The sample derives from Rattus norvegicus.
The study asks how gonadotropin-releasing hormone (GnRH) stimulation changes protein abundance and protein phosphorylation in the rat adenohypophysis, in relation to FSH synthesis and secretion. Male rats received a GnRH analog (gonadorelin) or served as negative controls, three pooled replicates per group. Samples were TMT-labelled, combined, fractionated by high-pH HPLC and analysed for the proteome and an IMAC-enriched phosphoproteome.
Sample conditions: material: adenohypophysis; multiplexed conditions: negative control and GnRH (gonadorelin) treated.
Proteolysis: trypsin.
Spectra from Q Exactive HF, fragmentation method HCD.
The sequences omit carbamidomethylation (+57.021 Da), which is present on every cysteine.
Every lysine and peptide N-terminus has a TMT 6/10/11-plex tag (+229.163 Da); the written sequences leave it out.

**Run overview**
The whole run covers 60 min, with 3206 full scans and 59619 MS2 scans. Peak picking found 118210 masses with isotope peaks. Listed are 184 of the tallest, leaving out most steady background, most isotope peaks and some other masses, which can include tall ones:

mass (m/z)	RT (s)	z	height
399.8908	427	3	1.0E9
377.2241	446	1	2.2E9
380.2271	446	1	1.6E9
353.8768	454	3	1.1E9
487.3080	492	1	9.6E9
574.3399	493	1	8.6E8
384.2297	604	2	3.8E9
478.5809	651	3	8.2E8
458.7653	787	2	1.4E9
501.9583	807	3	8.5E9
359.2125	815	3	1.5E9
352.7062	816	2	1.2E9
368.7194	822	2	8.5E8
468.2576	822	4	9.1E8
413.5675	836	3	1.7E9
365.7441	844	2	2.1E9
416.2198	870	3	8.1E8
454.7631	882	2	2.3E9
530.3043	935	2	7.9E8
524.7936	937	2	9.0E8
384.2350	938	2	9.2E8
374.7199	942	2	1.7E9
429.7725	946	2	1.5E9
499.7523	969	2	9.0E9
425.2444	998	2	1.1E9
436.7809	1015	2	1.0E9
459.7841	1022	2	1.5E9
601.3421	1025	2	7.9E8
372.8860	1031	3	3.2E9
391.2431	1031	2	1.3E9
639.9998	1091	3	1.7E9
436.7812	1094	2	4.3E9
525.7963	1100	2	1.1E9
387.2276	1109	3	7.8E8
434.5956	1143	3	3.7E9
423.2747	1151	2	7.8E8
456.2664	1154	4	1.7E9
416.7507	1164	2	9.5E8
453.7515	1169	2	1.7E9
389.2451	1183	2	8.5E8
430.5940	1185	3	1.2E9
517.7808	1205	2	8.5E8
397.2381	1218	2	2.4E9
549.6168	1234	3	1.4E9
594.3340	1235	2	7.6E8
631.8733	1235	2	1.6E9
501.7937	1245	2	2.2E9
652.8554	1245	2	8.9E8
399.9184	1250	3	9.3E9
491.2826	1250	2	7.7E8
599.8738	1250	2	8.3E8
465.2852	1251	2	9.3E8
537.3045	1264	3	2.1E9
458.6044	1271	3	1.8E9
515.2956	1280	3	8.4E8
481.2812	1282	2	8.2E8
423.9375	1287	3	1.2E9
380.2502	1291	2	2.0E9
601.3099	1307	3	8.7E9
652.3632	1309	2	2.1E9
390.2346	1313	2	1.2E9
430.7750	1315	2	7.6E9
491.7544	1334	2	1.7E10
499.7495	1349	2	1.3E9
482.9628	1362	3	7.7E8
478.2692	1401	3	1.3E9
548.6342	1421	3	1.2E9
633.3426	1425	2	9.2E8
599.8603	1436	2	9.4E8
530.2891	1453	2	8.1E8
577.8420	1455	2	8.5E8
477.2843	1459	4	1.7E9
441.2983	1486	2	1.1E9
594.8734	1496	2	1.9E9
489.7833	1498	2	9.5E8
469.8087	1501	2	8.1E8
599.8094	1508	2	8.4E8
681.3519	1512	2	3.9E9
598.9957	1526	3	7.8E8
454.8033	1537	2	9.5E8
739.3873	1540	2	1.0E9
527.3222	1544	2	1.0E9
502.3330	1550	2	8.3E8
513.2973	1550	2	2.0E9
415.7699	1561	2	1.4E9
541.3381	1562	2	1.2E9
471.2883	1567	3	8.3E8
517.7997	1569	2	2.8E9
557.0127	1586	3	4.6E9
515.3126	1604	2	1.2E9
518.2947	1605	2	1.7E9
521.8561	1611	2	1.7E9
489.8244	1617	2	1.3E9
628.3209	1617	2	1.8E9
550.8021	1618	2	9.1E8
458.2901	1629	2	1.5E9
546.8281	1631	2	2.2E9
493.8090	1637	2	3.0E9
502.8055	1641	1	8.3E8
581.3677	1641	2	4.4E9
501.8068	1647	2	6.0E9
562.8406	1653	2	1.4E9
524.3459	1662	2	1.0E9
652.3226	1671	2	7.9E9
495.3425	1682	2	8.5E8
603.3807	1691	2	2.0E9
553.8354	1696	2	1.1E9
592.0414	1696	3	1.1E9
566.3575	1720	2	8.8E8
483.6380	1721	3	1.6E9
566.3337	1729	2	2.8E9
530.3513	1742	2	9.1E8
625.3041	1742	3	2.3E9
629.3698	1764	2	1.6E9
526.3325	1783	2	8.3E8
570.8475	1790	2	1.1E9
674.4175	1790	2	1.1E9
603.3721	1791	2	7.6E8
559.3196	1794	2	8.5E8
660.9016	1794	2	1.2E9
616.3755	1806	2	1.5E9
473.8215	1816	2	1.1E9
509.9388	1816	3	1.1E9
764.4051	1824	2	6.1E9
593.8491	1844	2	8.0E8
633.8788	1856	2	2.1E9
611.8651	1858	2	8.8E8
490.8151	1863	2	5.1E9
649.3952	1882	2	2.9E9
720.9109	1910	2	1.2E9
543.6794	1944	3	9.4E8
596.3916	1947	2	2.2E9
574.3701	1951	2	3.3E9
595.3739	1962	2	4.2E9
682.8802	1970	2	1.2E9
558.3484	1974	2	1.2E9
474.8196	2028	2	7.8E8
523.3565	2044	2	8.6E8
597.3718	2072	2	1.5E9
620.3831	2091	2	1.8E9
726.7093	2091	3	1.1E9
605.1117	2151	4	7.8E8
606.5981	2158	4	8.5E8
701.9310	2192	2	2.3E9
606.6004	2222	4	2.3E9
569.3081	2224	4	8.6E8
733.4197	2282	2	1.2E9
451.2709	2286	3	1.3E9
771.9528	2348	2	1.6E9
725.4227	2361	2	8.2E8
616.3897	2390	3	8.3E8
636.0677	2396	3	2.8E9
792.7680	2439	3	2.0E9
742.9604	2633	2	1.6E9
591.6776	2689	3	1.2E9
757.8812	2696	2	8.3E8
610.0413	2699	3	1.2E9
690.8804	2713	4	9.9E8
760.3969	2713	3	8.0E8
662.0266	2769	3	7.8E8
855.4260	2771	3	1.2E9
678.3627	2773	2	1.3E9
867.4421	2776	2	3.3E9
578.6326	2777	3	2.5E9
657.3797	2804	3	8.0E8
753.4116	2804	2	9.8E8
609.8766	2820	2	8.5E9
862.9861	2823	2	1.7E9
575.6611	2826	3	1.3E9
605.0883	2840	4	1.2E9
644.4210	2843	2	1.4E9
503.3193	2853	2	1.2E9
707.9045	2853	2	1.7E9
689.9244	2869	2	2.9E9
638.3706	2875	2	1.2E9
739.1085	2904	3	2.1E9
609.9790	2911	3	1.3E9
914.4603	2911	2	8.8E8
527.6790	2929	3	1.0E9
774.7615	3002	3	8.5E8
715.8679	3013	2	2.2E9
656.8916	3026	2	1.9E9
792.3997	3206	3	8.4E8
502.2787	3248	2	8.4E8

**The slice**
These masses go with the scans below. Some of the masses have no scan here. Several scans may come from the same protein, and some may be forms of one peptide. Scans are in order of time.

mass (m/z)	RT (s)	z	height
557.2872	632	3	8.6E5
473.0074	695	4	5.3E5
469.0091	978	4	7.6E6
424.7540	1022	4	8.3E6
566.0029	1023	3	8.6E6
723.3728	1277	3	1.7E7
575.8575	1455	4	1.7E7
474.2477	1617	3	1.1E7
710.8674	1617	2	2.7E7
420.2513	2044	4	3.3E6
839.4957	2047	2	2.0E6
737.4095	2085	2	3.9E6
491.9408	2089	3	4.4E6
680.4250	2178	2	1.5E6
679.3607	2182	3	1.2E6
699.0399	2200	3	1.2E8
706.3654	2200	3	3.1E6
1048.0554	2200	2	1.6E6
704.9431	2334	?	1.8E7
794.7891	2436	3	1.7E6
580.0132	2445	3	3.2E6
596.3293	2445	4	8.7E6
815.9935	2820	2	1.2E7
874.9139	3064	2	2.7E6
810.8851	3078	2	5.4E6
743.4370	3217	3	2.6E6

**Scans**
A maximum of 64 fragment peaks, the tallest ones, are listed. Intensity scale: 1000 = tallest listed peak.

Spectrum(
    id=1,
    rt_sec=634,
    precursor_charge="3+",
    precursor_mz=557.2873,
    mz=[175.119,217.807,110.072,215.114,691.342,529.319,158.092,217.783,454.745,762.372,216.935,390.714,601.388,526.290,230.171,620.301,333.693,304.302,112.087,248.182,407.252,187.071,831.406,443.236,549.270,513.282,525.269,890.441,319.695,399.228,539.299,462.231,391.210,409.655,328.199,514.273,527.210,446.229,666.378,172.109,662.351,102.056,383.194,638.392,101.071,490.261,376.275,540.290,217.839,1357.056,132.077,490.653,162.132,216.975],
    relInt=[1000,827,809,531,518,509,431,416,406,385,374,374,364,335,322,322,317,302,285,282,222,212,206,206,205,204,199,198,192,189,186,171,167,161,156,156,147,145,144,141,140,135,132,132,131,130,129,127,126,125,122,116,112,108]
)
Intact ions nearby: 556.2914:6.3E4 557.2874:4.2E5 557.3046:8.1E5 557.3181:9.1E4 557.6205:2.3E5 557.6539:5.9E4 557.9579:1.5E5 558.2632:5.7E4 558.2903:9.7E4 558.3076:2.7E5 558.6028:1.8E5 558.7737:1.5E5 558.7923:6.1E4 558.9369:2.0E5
Fragment assignments: y1 = 175.12; Imm-H = 110.07; y7 = 691.34; b3 = 529.32; y1-NH3 = 158.09; b6++ = 454.75; y8 = 762.37; b5++ = 390.71; whole tag = 230.17; y6 = 620.30; b4++ = 333.69; Imm-R-NH3 = 112.09; y9 = 890.44; y4 = 462.23; b6-NH3++ = 446.23; b4 = 666.38; Imm-E = 102.06; Imm-Q = 101.07; b7++ = 490.26
Leading candidate: ELGHNQAASASAQ[+0.9840]R
Conf.: 95%

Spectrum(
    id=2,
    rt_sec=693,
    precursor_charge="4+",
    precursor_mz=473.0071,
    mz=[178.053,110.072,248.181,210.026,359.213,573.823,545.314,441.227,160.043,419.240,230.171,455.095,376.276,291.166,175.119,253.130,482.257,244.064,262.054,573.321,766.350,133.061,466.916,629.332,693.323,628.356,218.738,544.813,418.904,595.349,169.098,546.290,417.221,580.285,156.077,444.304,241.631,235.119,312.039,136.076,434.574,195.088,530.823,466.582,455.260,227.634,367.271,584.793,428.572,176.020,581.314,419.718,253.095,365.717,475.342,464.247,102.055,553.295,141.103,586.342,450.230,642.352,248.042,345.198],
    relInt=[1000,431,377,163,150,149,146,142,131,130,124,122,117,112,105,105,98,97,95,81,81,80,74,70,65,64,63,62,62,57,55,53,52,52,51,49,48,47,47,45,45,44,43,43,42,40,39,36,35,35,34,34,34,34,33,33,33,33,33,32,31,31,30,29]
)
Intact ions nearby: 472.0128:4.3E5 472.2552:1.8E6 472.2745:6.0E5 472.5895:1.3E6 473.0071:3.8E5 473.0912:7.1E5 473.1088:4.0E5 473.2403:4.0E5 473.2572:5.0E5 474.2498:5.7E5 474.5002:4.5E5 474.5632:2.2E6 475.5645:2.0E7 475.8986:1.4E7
Fragment assignments: Imm-H = 110.07; whole tag = 230.17; y1 = 376.28; b2 = 482.26; y6++ = 595.35; b2++ = 241.63; y5++ = 530.82; y2++ = 367.27; b2-H2O = 464.25; Imm-E = 102.06; b3 = 553.30; y6-H2O++ = 586.34; b1 = 345.20
Leading candidate: DHAM[+15.9949]EDPDKK
Conf.: 99%

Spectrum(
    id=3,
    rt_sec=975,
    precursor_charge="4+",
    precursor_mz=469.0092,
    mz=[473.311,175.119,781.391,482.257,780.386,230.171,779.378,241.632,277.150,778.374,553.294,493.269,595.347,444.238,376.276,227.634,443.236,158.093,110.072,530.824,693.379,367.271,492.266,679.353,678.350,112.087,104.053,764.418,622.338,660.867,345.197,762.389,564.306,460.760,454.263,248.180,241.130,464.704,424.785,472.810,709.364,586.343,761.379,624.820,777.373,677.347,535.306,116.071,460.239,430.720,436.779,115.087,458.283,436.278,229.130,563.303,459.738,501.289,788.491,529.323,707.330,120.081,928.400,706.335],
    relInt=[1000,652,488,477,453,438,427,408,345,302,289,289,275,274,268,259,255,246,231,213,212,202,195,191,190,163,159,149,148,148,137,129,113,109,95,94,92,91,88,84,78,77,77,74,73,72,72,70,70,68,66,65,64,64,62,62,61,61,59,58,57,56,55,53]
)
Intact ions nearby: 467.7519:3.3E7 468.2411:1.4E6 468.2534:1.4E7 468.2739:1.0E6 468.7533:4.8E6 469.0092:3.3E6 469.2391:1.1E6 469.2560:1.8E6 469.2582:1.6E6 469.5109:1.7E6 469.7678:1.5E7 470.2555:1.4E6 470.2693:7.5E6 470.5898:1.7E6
Compared with scan 2, the neutral mass is about 15.99 Da lighter. Shared peaks include scan 2's b1, b2, b2++, b3, y1, y2++, y5++ and y6++.
Fragment assignments: y4++ = 473.31; b2 = 482.26; whole tag = 230.17; b2++ = 241.63; b3++ = 277.15; b3 = 553.29; y6++ = 595.35; y1 = 376.28; Imm-H = 110.07; y5++ = 530.82; y2++ = 367.27; Imm-M = 104.05; y7++ = 660.87; b1 = 345.20; a2 = 454.26; b6++ = 464.70; y3++ = 424.79; y6-H2O++ = 586.34; b6 = 928.40
Leading candidate: DHAMEDPDKK
Conf.: 99%

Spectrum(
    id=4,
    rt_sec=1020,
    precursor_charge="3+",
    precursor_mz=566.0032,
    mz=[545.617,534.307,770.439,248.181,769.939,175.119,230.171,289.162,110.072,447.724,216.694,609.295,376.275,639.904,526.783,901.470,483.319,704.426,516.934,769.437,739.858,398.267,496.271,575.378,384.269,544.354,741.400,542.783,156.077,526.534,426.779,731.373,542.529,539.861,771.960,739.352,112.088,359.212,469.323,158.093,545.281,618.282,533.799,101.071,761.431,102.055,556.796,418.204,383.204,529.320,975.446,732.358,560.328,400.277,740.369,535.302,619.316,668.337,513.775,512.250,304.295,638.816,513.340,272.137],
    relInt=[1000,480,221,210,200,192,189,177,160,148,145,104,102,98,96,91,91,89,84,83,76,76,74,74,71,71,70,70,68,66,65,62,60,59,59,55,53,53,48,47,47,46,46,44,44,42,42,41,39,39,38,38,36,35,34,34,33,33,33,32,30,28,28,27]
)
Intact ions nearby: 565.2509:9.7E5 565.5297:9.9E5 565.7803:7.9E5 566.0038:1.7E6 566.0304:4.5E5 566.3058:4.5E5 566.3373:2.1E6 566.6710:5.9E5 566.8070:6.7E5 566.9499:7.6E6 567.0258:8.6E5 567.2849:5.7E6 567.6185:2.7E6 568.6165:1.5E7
Fragment assignments: y1 = 175.12; whole tag = 230.17; y2 = 289.16; Imm-H = 110.07; b8++ = 639.90; y8 = 901.47; b5++ = 483.32; b9++ = 704.43; b3++ = 398.27; b7++ = 575.38; b4++ = 426.78; y6 = 731.37; b6++ = 539.86; Imm-R-NH3 = 112.09; y1-NH3 = 158.09; y5 = 618.28; b10++ = 761.43; Imm-E = 102.06; y3 = 418.20; p-NH3+++ = 560.33; y2-NH3 = 272.14
Leading candidate: KAHGLLAEENR
Conf.: 99%

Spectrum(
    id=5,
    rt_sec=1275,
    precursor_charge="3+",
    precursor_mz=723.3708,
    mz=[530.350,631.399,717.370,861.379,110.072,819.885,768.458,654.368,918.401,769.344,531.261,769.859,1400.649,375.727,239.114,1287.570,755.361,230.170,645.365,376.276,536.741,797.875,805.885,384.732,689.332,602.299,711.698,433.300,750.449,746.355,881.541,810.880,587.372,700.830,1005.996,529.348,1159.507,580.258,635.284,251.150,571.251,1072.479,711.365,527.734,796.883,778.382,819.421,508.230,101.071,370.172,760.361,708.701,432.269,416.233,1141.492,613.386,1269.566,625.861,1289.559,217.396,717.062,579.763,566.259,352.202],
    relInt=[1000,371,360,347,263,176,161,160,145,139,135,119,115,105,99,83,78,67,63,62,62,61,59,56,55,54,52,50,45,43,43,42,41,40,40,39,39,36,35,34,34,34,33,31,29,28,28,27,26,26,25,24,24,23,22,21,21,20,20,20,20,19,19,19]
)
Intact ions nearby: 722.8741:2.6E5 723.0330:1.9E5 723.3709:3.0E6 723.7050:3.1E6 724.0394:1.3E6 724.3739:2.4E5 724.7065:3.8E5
Fragment assignments: y3 = 530.35; y4 = 631.40; p-H2O+++ = 717.37; b7 = 861.38; Imm-H = 110.07; b15++ = 819.89; y5 = 768.46; y11++ = 654.37; b8 = 918.40; b3 = 531.26; b13 = 1400.65; y5-H2O++ = 375.73; internal-HT = 239.11; b12 = 1287.57; whole tag = 230.17; y11-H2O++ = 645.37; y1 = 376.28; y5++ = 384.73; b5 = 689.33; b4 = 602.30; y2 = 433.30; y5-H2O = 750.45; b6 = 746.36; y6 = 881.54; b15-H2O++ = 810.88; b11 = 1159.51; internal-LH = 251.15; b10 = 1072.48; y15++ = 819.42; Imm-Q = 101.07; internal-PGSQ = 370.17; y6-H2O++ = 432.27; b2 = 416.23; b11-H2O = 1141.49; y4-H2O = 613.39; b12-H2O = 1269.57; y10++ = 625.86
Leading candidate: GEDASGDGPGSQLHTPGK
Conf.: 99%

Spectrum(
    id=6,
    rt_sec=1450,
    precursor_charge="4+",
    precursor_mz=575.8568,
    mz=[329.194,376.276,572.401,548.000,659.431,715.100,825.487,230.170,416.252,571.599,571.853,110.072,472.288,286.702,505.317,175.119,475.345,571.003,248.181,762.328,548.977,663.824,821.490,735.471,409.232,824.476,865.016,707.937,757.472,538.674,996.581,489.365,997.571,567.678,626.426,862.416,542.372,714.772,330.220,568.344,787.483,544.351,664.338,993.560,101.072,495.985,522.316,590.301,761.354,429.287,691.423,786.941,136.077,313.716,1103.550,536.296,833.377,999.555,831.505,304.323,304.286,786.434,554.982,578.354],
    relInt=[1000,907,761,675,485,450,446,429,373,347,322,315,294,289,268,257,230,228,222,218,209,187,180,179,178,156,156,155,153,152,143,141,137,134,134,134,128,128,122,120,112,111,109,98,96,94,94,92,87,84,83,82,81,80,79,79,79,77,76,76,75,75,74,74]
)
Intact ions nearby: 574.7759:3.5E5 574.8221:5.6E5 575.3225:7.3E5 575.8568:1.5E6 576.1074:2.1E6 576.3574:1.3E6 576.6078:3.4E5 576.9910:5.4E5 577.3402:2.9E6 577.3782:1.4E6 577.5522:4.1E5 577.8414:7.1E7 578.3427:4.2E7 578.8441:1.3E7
Fragment assignments: y1 = 376.28; y3 = 572.40; b8+++ = 548.00; y4 = 659.43; whole tag = 230.17; b3++ = 416.25; p-NH3++++ = 571.60; p-NH3++++ M+1 = 571.85; b6+++ = 472.29; y3++ = 286.70; b7+++ = 505.32; y2 = 475.35; b8++ = 821.49; y9++ = 735.47; b9++ = 865.02; b6++ = 707.94; b7++ = 757.47; y7-H2O = 997.57; y4++ = 330.22; y5 = 787.48; Imm-Q = 101.07; b3 = 831.51
Leading candidate: KEDKPEVQSPVK
Conf.: 99%

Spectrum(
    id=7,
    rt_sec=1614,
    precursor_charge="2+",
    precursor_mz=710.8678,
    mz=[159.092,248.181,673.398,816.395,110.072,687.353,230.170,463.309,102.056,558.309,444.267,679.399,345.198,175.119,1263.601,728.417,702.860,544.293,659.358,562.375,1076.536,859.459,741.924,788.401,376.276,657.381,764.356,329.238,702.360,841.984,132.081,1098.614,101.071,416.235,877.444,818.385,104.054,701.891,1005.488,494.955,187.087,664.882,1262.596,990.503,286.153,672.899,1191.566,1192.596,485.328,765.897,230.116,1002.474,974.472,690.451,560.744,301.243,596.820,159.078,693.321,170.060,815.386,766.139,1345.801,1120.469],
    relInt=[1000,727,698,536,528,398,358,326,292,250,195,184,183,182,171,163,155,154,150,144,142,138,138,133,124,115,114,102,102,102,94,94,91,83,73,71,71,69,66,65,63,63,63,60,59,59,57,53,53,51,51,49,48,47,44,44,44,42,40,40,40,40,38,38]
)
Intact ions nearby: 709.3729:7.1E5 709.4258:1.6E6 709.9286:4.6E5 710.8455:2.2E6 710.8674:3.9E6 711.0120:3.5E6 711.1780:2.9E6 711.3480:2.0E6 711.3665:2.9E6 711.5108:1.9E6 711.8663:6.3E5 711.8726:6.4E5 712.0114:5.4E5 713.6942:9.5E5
Fragment assignments: whole tag = 230.17; b1 = 345.20; y1 = 175.12; b5 = 728.42; p-NH3++ M+1 = 702.86; b3 = 544.29; y9 = 1076.54; b6 = 859.46; b4 = 657.38; y6 = 764.36; p-NH3++ = 702.36; Imm-Q = 101.07; b2 = 416.24; y7 = 877.44; Imm-M = 104.05; y8 = 1005.49; b7 = 990.50; y2-NH3 = 286.15; y5 = 693.32
Leading candidate: DAQIAMMQQR
Conf.: 99%

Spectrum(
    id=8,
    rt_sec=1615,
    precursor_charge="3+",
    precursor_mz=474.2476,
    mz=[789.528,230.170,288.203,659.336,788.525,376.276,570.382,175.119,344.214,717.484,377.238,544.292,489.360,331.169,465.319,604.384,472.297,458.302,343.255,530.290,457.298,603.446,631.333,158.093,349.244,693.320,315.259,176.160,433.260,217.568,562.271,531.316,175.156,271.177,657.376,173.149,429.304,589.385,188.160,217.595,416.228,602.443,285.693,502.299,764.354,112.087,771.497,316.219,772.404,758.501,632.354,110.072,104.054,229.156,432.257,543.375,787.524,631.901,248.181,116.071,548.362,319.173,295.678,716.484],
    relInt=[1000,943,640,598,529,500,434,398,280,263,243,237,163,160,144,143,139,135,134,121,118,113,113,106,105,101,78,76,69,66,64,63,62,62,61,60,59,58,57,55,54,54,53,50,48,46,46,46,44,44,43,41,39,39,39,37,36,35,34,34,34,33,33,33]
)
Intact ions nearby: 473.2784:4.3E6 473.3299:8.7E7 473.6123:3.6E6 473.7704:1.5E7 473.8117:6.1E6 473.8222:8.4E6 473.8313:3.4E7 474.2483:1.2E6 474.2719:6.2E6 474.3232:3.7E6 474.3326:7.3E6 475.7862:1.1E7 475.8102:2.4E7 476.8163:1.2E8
Same neutral mass as scan 7, at another charge and at about the same time. The peaks in common include scan 7's b3, b4, y1, y5 and y6.
Fragment assignments: whole tag = 230.17; y1 = 175.12; b3 = 544.29; y1-NH3 = 158.09; y5 = 693.32; y4 = 562.27; b4 = 657.38; y6 = 764.35; Imm-R-NH3 = 112.09; Imm-M = 104.05
Leading candidate: DAQIAMMQQR
Conf.: 90%

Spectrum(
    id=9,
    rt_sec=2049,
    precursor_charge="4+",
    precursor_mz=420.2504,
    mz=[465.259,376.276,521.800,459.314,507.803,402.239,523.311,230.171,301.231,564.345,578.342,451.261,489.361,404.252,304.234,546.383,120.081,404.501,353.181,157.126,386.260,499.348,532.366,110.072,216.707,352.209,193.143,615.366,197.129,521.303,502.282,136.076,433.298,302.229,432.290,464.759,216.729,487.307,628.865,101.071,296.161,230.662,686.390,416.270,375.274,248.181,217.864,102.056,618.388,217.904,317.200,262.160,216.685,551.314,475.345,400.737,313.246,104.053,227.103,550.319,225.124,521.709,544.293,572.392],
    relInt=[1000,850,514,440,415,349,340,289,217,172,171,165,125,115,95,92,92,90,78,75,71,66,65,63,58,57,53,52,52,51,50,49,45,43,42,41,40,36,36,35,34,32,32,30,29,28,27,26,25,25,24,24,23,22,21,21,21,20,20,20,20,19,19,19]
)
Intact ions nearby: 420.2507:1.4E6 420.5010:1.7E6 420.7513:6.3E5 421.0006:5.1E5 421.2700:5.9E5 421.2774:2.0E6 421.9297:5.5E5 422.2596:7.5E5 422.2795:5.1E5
Fragment assignments: b6++ = 465.26; y1 = 376.28; b7++ = 521.80; y2-CH4SO = 459.31; y2 = 523.31; whole tag = 230.17; b8++ = 578.34; p-CH4SO++++ = 404.25; p-CH4SO++++ M+1 = 404.50; b4++ = 352.21; b4-NH3 = 686.39; b2 = 416.27; Imm-E = 102.06; y3-H2O = 618.39; b1 = 317.20; y2++ = 262.16; b5++ = 400.74; Imm-M = 104.05; internal-PE = 227.10
Leading candidate: SVMRPELIM[+15.9949]K
Conf.: 99%

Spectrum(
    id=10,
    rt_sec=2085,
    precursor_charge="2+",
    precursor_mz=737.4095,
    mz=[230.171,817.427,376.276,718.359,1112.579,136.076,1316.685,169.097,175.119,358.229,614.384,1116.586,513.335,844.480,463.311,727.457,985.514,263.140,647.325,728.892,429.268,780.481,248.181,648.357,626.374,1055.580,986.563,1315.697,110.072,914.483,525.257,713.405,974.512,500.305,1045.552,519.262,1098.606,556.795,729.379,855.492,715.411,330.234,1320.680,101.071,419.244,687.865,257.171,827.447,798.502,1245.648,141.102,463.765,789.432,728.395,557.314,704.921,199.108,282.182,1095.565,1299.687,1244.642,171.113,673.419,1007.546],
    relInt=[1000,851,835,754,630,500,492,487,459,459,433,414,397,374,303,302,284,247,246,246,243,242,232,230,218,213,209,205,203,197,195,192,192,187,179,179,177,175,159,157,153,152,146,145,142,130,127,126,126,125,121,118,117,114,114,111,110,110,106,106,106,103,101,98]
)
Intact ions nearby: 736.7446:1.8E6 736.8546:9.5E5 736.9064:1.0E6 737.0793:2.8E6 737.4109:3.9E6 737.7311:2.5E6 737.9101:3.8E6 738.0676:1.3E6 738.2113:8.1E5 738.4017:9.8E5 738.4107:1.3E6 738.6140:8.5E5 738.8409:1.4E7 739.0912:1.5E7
Fragment assignments: whole tag = 230.17; y1 = 175.12; b1 = 358.23; y11 = 1116.59; p-NH3++ = 728.89; b2 = 429.27; b9 = 1055.58; y9 = 974.51; b3 = 500.31; y10 = 1045.55; y6-H2O = 729.38; b7 = 855.49; a1 = 330.23; Imm-Q = 101.07; y3 = 419.24; p-H2O++ = 728.40; b11 = 1299.69
Leading candidate: QAAGGLQAELMR
Conf.: 99%
Likely also present: SSDQAVPAIPTSNSYSK (3+), giving y1 = 376.28; y2 = 463.31; b3 = 519.26; y3 = 626.37; b4 = 647.33; y4 = 713.41; b5 = 718.36; b6 = 817.43; y5 = 827.45; b7 = 914.48; b8 = 985.51; b9 = 1098.61; y8 = 1112.58

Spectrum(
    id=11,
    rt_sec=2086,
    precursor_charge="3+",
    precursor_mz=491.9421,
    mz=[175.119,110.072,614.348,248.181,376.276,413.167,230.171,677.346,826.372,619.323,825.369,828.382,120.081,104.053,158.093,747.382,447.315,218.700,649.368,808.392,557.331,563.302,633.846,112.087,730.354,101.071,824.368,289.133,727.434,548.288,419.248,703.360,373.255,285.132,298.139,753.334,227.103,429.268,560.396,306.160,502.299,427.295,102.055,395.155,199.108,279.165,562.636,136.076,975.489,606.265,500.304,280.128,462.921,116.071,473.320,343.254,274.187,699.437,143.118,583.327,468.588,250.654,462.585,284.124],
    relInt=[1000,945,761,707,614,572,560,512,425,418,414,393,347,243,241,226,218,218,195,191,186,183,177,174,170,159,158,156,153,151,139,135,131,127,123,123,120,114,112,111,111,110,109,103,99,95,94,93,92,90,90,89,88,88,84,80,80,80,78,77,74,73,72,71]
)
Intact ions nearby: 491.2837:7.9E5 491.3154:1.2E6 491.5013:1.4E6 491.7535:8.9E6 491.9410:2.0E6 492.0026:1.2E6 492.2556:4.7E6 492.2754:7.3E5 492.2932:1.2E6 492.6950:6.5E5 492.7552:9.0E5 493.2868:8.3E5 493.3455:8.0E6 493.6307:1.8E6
Same neutral mass as scan 10, in a different charge state and at about the same time. The peaks in common include that scan's b2, b3, y1 and y3.
Fragment assignments: y1 = 175.12; b5 = 614.35; whole tag = 230.17; y5 = 619.32; Imm-M = 104.05; y1-NH3 = 158.09; y6 = 747.38; b4 = 557.33; Imm-R-NH3 = 112.09; y6-NH3 = 730.35; Imm-Q = 101.07; y2-NH3 = 289.13; b6 = 727.43; y4 = 548.29; y3 = 419.25; b2 = 429.27; y2 = 306.16; Imm-E = 102.06; b3 = 500.30; a6 = 699.44
Leading candidate: QAAGGLQAELMR
Conf.: 99%

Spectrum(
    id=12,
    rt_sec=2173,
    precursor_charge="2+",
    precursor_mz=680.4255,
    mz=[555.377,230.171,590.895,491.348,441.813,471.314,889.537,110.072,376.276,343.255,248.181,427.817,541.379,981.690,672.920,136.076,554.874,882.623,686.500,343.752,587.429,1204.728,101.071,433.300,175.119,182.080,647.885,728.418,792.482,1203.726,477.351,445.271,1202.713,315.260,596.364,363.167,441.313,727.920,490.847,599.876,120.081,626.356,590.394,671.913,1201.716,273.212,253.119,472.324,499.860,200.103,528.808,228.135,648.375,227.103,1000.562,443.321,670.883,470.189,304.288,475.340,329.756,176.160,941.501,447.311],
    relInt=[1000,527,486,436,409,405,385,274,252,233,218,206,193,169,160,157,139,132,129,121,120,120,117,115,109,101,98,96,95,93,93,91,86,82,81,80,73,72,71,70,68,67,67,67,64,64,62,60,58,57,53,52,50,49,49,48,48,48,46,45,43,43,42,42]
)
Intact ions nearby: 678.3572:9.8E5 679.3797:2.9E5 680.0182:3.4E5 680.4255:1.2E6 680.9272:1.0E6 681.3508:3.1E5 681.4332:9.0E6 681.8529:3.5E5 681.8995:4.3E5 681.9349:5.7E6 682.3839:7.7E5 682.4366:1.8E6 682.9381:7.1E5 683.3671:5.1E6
Fragment assignments: whole tag = 230.17; b2 = 471.31; y6 = 889.54; y1 = 376.28; b1 = 343.26; Imm-Y = 136.08; Imm-Q = 101.07; y2 = 433.30; y5 = 792.48; y6++ = 445.27; a1 = 315.26; y3 = 596.36; p-NH3++ = 671.91; y7-NH3 = 1000.56; a2 = 443.32
Leading candidate: LQPPVYGK
Conf.: 80%

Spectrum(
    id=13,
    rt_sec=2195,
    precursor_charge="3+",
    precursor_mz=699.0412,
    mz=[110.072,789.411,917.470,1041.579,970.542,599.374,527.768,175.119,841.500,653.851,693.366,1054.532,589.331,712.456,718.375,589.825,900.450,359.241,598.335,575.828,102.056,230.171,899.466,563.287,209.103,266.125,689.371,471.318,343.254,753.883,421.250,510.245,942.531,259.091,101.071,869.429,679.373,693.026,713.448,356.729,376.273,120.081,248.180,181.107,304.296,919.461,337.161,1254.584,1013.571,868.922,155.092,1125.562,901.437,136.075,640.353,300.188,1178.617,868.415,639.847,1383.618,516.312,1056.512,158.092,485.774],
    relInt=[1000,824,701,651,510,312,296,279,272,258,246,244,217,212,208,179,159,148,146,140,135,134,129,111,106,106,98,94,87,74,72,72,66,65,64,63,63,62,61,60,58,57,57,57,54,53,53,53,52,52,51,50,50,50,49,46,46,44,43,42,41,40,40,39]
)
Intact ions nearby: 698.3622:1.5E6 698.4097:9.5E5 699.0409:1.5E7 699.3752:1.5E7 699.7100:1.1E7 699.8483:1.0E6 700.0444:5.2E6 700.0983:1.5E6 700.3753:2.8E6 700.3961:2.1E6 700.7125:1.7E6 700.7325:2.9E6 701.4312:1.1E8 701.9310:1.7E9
Fragment assignments: Imm-H = 110.07; y7 = 789.41; y8 = 917.47; b7 = 1041.58; b6 = 970.54; b3 = 599.37; y9++ = 527.77; y1 = 175.12; b5 = 841.50; b9++ = 653.85; p-NH3+++ = 693.37; y9 = 1054.53; y5 = 589.33; b4 = 712.46; y6 = 718.38; b8++ = 589.83; y8-NH3 = 900.45; y3 = 359.24; Imm-E = 102.06; whole tag = 230.17; y8-H2O = 899.47; y10++ = 563.29; internal-AH = 209.10; internal-HQ = 266.13; b10++ = 689.37; b2 = 471.32; b1 = 343.25; internal-EE = 259.09; Imm-Q = 101.07; y15-NH3++ M+2 = 869.43; internal-AH-CO = 181.11; internal-AHQ = 337.16; y15-NH3++ M+1 = 868.92; y10 = 1125.56; y15-NH3++ = 868.42; y1-NH3 = 158.09
Leading candidate: LQQLEEAHQAETEALR
Conf.: 99%

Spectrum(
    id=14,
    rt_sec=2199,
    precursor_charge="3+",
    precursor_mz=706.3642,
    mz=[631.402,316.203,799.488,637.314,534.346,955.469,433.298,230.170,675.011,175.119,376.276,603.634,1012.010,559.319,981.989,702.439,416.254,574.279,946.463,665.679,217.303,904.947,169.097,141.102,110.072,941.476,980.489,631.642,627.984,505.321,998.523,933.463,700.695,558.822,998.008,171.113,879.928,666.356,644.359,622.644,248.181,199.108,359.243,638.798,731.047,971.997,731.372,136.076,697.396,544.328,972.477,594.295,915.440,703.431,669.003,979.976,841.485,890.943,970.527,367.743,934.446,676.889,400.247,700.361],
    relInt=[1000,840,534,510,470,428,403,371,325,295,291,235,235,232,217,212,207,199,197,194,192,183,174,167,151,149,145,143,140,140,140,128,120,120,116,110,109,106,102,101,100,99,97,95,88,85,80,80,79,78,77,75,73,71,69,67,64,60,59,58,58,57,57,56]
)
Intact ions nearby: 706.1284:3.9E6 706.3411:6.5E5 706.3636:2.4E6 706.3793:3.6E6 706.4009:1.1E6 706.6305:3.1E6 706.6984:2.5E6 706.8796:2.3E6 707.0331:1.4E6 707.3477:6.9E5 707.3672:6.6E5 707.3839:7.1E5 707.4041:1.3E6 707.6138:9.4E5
Fragment assignments: no assignments
Leading candidate: no peptide assigned

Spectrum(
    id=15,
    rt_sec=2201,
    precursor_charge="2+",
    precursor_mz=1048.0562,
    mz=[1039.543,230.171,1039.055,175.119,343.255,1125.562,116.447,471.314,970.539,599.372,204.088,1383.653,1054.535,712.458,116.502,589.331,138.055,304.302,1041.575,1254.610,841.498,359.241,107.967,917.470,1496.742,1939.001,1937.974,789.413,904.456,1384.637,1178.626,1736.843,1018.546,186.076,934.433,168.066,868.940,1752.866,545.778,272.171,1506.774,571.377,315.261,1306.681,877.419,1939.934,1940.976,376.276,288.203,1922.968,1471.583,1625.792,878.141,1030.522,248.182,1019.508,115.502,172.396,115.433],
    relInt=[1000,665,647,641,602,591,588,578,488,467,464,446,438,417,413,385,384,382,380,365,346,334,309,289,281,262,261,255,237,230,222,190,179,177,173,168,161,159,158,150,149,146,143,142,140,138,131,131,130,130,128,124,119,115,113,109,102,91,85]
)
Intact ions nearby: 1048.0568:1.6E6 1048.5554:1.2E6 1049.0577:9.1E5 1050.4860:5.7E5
The same neutral mass as scan 13, at another charge and at about the same time. The peaks in common include scan 13's b7, y1, y3, y5, y7, y8, y9 and y10.
Fragment assignments: p-NH3++ = 1039.54; whole tag = 230.17; p-H2O++ = 1039.06; y1 = 175.12; b1 = 343.26; y10 = 1125.56; b2 = 471.31; b6 = 970.54; b3 = 599.37; y12 = 1383.65; y9 = 1054.54; b4 = 712.46; y5 = 589.33; b7 = 1041.58; y11 = 1254.61; b5 = 841.50; y3 = 359.24; y8 = 917.47; y13 = 1496.74; y7 = 789.41; b14++ = 904.46; b8 = 1178.63; b13++ = 868.94; y15 = 1752.87; b11 = 1506.77; a3 = 571.38; a1 = 315.26; b9 = 1306.68; y2 = 288.20
Leading candidate: LQQLEEAHQAETEALR
Conf.: 99%

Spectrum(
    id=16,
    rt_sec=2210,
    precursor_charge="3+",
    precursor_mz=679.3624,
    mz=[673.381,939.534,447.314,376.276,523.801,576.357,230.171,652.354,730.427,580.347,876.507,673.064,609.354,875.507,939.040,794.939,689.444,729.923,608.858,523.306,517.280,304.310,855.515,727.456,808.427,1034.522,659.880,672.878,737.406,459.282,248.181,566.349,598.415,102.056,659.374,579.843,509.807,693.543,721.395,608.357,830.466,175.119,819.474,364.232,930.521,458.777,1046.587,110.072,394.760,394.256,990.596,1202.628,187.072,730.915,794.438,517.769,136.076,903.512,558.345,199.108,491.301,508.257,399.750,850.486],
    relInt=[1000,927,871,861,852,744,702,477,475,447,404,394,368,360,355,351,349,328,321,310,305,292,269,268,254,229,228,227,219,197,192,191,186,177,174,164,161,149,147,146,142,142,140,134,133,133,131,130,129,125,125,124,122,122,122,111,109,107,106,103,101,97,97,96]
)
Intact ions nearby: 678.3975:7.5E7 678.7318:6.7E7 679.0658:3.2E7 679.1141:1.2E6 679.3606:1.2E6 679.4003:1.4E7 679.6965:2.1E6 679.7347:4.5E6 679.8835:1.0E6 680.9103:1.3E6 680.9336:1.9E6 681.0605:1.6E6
Fragment assignments: y1 = 376.28; whole tag = 230.17; b7 = 855.52; b5 = 727.46; y5 = 808.43; y7 = 1034.52; b4 = 598.42; Imm-E = 102.06; y4 = 721.40; y7++ = 517.77; y2 = 491.30
Leading candidate: AALLEAGM[+15.9949]PESTEDK
Conf.: 90%

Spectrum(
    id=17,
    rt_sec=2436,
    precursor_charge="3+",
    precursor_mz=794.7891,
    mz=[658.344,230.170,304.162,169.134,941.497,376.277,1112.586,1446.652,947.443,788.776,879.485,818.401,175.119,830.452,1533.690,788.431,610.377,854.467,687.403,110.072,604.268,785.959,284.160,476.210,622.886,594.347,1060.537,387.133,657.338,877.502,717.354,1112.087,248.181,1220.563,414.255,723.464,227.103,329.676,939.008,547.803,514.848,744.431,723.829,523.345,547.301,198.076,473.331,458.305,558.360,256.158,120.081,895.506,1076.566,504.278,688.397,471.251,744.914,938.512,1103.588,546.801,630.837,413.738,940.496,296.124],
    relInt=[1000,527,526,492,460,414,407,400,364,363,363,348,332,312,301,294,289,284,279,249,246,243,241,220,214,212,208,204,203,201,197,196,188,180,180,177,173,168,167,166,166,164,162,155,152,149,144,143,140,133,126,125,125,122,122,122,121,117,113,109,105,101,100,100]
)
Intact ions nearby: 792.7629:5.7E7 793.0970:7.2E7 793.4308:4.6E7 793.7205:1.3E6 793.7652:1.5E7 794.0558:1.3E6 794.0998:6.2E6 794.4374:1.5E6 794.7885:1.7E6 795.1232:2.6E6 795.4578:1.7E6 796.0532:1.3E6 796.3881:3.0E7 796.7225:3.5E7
Fragment assignments: whole tag = 230.17; y1 = 376.28; p-H2O+++ = 788.78; b11++ = 830.45; y3 = 610.38; b8++ = 687.40; b7++ = 622.89; y6-H2O = 877.50; y4 = 723.46; b5++ = 514.85; b9++ = 744.43; y2 = 523.35; b4++ = 458.31; b6++ = 558.36; Imm-F = 120.08; y6 = 895.51
Leading candidate: KISQLSEENGDLSFK
Conf.: 99%

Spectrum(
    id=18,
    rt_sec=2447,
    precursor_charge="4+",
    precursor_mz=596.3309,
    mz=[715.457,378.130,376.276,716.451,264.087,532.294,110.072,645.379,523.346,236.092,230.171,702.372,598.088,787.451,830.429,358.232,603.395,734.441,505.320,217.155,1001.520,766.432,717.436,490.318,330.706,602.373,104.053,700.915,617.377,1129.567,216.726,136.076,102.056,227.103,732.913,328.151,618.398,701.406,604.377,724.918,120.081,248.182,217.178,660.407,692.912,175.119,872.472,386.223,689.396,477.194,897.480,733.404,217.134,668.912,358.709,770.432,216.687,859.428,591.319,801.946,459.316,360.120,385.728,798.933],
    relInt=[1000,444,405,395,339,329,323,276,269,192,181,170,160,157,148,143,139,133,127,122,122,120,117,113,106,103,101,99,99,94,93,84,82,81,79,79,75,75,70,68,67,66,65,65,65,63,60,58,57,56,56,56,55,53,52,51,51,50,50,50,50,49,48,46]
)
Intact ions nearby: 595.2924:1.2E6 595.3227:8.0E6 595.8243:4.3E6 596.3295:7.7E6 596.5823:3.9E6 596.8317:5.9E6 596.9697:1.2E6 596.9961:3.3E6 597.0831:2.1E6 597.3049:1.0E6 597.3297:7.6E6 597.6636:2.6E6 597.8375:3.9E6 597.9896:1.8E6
Fragment assignments: y1 = 376.28; b4 = 532.29; b5 = 645.38; whole tag = 230.17; b7 = 787.45; Imm-M = 104.05; y10-CH4SO++ = 700.92; Imm-E = 102.06; y10++ = 732.91; y9++ = 689.40; y2-CH4SO = 459.32
Leading candidate: SGTGIAAMSVM[+15.9949]RPELIM[+15.9949]K
Conf.: 80%
Other possibilities: SGTGIAAM[+15.9949]SVMRPELIM[+15.9949]K - 5%

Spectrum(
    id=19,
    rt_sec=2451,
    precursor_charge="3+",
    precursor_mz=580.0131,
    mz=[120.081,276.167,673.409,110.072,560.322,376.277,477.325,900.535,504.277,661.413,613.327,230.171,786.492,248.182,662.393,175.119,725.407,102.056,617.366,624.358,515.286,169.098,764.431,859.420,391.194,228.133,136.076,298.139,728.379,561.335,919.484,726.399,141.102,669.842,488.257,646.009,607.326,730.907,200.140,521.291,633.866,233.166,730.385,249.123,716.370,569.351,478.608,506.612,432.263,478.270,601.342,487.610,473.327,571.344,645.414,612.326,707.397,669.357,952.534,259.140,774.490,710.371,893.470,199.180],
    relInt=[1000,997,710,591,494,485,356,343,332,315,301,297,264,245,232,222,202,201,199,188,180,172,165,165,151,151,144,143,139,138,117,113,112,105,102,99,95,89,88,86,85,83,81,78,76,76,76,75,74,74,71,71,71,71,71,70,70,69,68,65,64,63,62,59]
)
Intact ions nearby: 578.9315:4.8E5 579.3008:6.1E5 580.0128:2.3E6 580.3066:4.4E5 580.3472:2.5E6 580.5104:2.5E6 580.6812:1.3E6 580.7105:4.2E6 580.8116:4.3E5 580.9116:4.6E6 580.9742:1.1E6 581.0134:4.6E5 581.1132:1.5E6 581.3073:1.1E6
Fragment assignments: b4 = 673.41; b3 = 560.32; y1 = 376.28; y2 = 477.33; b6 = 900.54; whole tag = 230.17; b5 = 786.49; y4 = 725.41; y3 = 624.36; b2 = 432.26; a4 = 645.41; y4-H2O = 707.40; y6 = 952.53; y5-CH4SO = 774.49
Leading candidate: TTQIINITM[+15.9949]TK
Conf.: 99%

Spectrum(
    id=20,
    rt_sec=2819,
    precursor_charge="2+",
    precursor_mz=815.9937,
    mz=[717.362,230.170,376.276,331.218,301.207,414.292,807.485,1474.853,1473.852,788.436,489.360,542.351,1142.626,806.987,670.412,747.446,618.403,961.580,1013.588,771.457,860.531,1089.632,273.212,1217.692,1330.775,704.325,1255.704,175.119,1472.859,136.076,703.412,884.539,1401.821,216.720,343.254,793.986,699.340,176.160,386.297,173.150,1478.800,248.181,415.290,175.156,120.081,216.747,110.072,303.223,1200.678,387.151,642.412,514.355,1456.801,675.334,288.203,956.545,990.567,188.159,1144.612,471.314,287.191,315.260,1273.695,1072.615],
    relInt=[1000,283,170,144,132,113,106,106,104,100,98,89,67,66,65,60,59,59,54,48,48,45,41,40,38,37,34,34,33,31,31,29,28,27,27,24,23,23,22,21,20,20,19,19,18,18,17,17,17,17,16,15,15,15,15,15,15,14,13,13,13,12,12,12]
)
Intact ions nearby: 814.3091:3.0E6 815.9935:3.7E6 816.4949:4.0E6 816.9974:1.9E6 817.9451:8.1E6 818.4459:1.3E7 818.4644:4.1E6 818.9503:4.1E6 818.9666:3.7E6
Fragment assignments: whole tag = 230.17; y1 = 376.28; b1 = 301.21; b2 = 414.29; p-NH3++ = 807.49; y2 = 489.36; b3 = 542.35; b8 = 1142.63; p-H2O++ = 806.99; b4 = 670.41; y4 = 747.45; y3 = 618.40; y6 = 961.58; b7 = 1013.59; b5 = 771.46; y5 = 860.53; y7 = 1089.63; a1 = 273.21; y8 = 1217.69; y9 = 1330.78; b9 = 1255.70; b6 = 884.54; a2 = 386.30; y8-NH3 = 1200.68; a4 = 642.41; a3 = 514.36; y7-NH3 = 1072.62
Leading candidate: ALQQTLEELK
Conf.: 99%

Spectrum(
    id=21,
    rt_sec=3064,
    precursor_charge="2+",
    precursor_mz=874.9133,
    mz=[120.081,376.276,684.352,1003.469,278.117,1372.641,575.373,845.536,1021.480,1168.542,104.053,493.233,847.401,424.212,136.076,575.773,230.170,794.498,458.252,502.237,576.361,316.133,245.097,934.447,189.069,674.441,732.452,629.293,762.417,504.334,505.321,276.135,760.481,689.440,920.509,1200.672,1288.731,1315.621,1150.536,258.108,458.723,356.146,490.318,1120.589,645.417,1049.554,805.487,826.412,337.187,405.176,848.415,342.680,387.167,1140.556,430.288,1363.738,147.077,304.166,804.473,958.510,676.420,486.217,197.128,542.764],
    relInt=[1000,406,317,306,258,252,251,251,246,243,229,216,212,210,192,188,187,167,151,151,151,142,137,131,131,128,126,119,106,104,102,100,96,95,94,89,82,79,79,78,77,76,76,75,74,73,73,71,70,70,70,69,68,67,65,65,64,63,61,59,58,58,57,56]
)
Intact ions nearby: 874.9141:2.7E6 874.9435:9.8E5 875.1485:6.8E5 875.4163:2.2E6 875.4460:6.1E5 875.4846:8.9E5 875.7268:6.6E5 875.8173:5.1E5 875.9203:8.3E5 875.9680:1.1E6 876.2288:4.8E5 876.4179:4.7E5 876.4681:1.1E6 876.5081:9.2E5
Fragment assignments: Imm-F = 120.08; b4 = 684.35; b7-H2O = 1003.47; y3 = 278.12; b10 = 1372.64; b7 = 1021.48; b8 = 1168.54; Imm-M = 104.05; Imm-Y = 136.08; whole tag = 230.17; b2 = 458.25; b6 = 934.45; internal-MG = 189.07; b9 = 1315.62; b8-H2O = 1150.54; a8 = 1140.56; y2 = 147.08; internal-FGV = 304.17
Leading candidate: NNPEYSSFFGVMGA
Conf.: 99%

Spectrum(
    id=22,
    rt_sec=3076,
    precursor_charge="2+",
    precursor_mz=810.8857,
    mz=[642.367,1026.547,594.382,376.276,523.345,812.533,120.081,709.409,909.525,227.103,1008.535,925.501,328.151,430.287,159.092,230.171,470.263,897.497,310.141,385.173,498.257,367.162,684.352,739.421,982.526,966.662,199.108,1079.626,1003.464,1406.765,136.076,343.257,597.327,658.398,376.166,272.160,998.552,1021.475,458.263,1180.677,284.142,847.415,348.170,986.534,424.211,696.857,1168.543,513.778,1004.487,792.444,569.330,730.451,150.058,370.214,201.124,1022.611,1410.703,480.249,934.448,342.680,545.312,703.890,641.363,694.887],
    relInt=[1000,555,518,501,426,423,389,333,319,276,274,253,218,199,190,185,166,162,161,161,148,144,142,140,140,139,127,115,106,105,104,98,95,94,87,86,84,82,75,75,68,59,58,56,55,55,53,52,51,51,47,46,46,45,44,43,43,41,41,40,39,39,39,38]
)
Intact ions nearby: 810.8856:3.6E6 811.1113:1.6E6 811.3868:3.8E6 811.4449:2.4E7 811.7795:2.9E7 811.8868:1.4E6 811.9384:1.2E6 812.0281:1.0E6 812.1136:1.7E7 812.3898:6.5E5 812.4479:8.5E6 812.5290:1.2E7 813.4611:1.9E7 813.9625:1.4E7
Compared with scan 21, this peptide measures about 128.06 Da lighter. Recurring here: scan 21's b4, b6, b7 and b8. Moved by the same mass: that scan's y3 to 150.06 (y1 here).
Fragment assignments: Imm-F = 120.08; whole tag = 230.17; b4 = 684.35; b7-H2O = 1003.46; Imm-Y = 136.08; b7 = 1021.48; b5 = 847.42; b8 = 1168.54; y1 = 150.06; b6 = 934.45
Leading candidate: NNPEYSSFFGVM
Conf.: 90%

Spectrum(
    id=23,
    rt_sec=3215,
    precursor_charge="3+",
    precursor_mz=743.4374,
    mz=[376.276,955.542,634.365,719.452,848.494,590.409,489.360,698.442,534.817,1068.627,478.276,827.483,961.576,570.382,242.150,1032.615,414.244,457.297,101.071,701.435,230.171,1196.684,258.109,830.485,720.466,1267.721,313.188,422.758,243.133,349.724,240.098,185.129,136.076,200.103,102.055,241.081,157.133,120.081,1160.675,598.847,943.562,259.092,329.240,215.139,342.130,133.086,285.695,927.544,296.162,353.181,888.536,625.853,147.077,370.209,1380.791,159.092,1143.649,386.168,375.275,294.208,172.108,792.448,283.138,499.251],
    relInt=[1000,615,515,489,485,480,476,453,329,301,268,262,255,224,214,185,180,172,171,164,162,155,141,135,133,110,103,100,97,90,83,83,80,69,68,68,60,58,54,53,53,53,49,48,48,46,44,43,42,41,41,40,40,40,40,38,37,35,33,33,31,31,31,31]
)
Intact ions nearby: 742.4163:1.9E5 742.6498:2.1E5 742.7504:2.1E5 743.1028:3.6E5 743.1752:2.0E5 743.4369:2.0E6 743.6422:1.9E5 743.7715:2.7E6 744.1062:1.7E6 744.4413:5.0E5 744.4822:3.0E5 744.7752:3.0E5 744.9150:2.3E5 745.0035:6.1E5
Fragment assignments: y1 = 376.28; b6 = 955.54; y4 = 719.45; y5 = 848.49; y3 = 590.41; y2 = 489.36; b4 = 698.44; b7 = 1068.63; b5 = 827.48; y6 = 961.58; b3 = 570.38; internal-QL = 242.15; y7 = 1032.62; b2 = 457.30; Imm-Q = 101.07; y4-H2O = 701.44; whole tag = 230.17; b8 = 1196.68; internal-QE = 258.11; y5-H2O = 830.49; b9 = 1267.72; internal-LQA = 313.19; internal-LE = 243.13; internal-QE-H2O = 240.10; internal-AL = 185.13; internal-QA = 200.10; Imm-E = 102.06; internal-EE-H2O = 241.08; internal-AL-CO = 157.13; y8 = 1160.68; y6-H2O = 943.56; internal-EE = 259.09; b1 = 329.24; internal-TL = 215.14; a6 = 927.54; internal-QLQ = 370.21; y8-NH3 = 1143.65; internal-QEQ = 386.17; internal-QA-CO = 172.11; internal-QLQE = 499.25
Leading candidate: VQLQEQLQALEETLK
Conf.: 99%

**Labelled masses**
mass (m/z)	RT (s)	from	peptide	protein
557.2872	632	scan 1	ELGHNQAASASAQ[+0.9840]R	Numa1
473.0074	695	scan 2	DHAM[+15.9949]EDPDKK	Ube2o
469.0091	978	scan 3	DHAMEDPDKK	Ube2o
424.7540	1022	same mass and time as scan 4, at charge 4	KAHGLLAEENR	Numa1
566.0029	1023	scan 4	KAHGLLAEENR	Numa1
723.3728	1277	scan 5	GEDASGDGPGSQLHTPGK	Numa1
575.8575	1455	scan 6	KEDKPEVQSPVK	Ube2o
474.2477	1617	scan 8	DAQIAMMQQR	Numa1
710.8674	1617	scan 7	DAQIAMMQQR	Numa1
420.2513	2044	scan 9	SVMRPELIM[+15.9949]K	Atp6v0c
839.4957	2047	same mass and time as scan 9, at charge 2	SVMRPELIM[+15.9949]K	Atp6v0c
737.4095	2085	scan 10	QAAGGLQAELMR	Numa1
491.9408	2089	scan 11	QAAGGLQAELMR	Numa1
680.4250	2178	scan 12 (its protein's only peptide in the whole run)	LQPPVYGK (uncertain)	masp1-3, if the peptide is right (rests on one peptide)
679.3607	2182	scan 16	AALLEAGM[+15.9949]PESTEDK	Ube2o
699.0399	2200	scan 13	LQQLEEAHQAETEALR	Numa1
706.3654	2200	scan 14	unknown	-
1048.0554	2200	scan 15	LQQLEEAHQAETEALR	Numa1
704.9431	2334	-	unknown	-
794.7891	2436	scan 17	KISQLSEENGDLSFK	Numa1
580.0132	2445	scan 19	TTQIINITM[+15.9949]TK	Numa1
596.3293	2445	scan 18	SGTGIAAMSVM[+15.9949]RPELIM[+15.9949]K (site uncertain)	Atp6v0c
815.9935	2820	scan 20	ALQQTLEELK	Numa1
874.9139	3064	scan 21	NNPEYSSFFGVMGA	Atp6v0c
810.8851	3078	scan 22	NNPEYSSFFGVM	Atp6v0c
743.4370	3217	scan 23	VQLQEQLQALEETLK	Numa1

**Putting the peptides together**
- Scans 1, 4, 5, 7, 8, 10, 11, 13, 15, 17, 19, 20 and 23: 10 peptides of Nuclear mitotic apparatus protein 1 (Numa1, F1LW91). These scans cover residues 246-255, 310-324, 692-706, 765-780, 1069-1078, 1091-1108, 1171-1184, 1384-1395, 1436-1446 and 1805-1815 of its 2106 residues.
- Scans 2, 3, 6 and 16: 3 peptides of (E3-independent) E2 ubiquitin-conjugating enzyme (Ube2o, A0A8I6A0W6). These scans cover residues 407-416, 888-899 and 1277-1291 of its 1291 residues.
- Scans 9, 18, 21 and 22: 4 peptides of V-type proton ATPase 16 kDa proteolipid subunit c (Atp6v0c, P63081). These scans cover residues 6-19 and 37-54 of its 155 residues.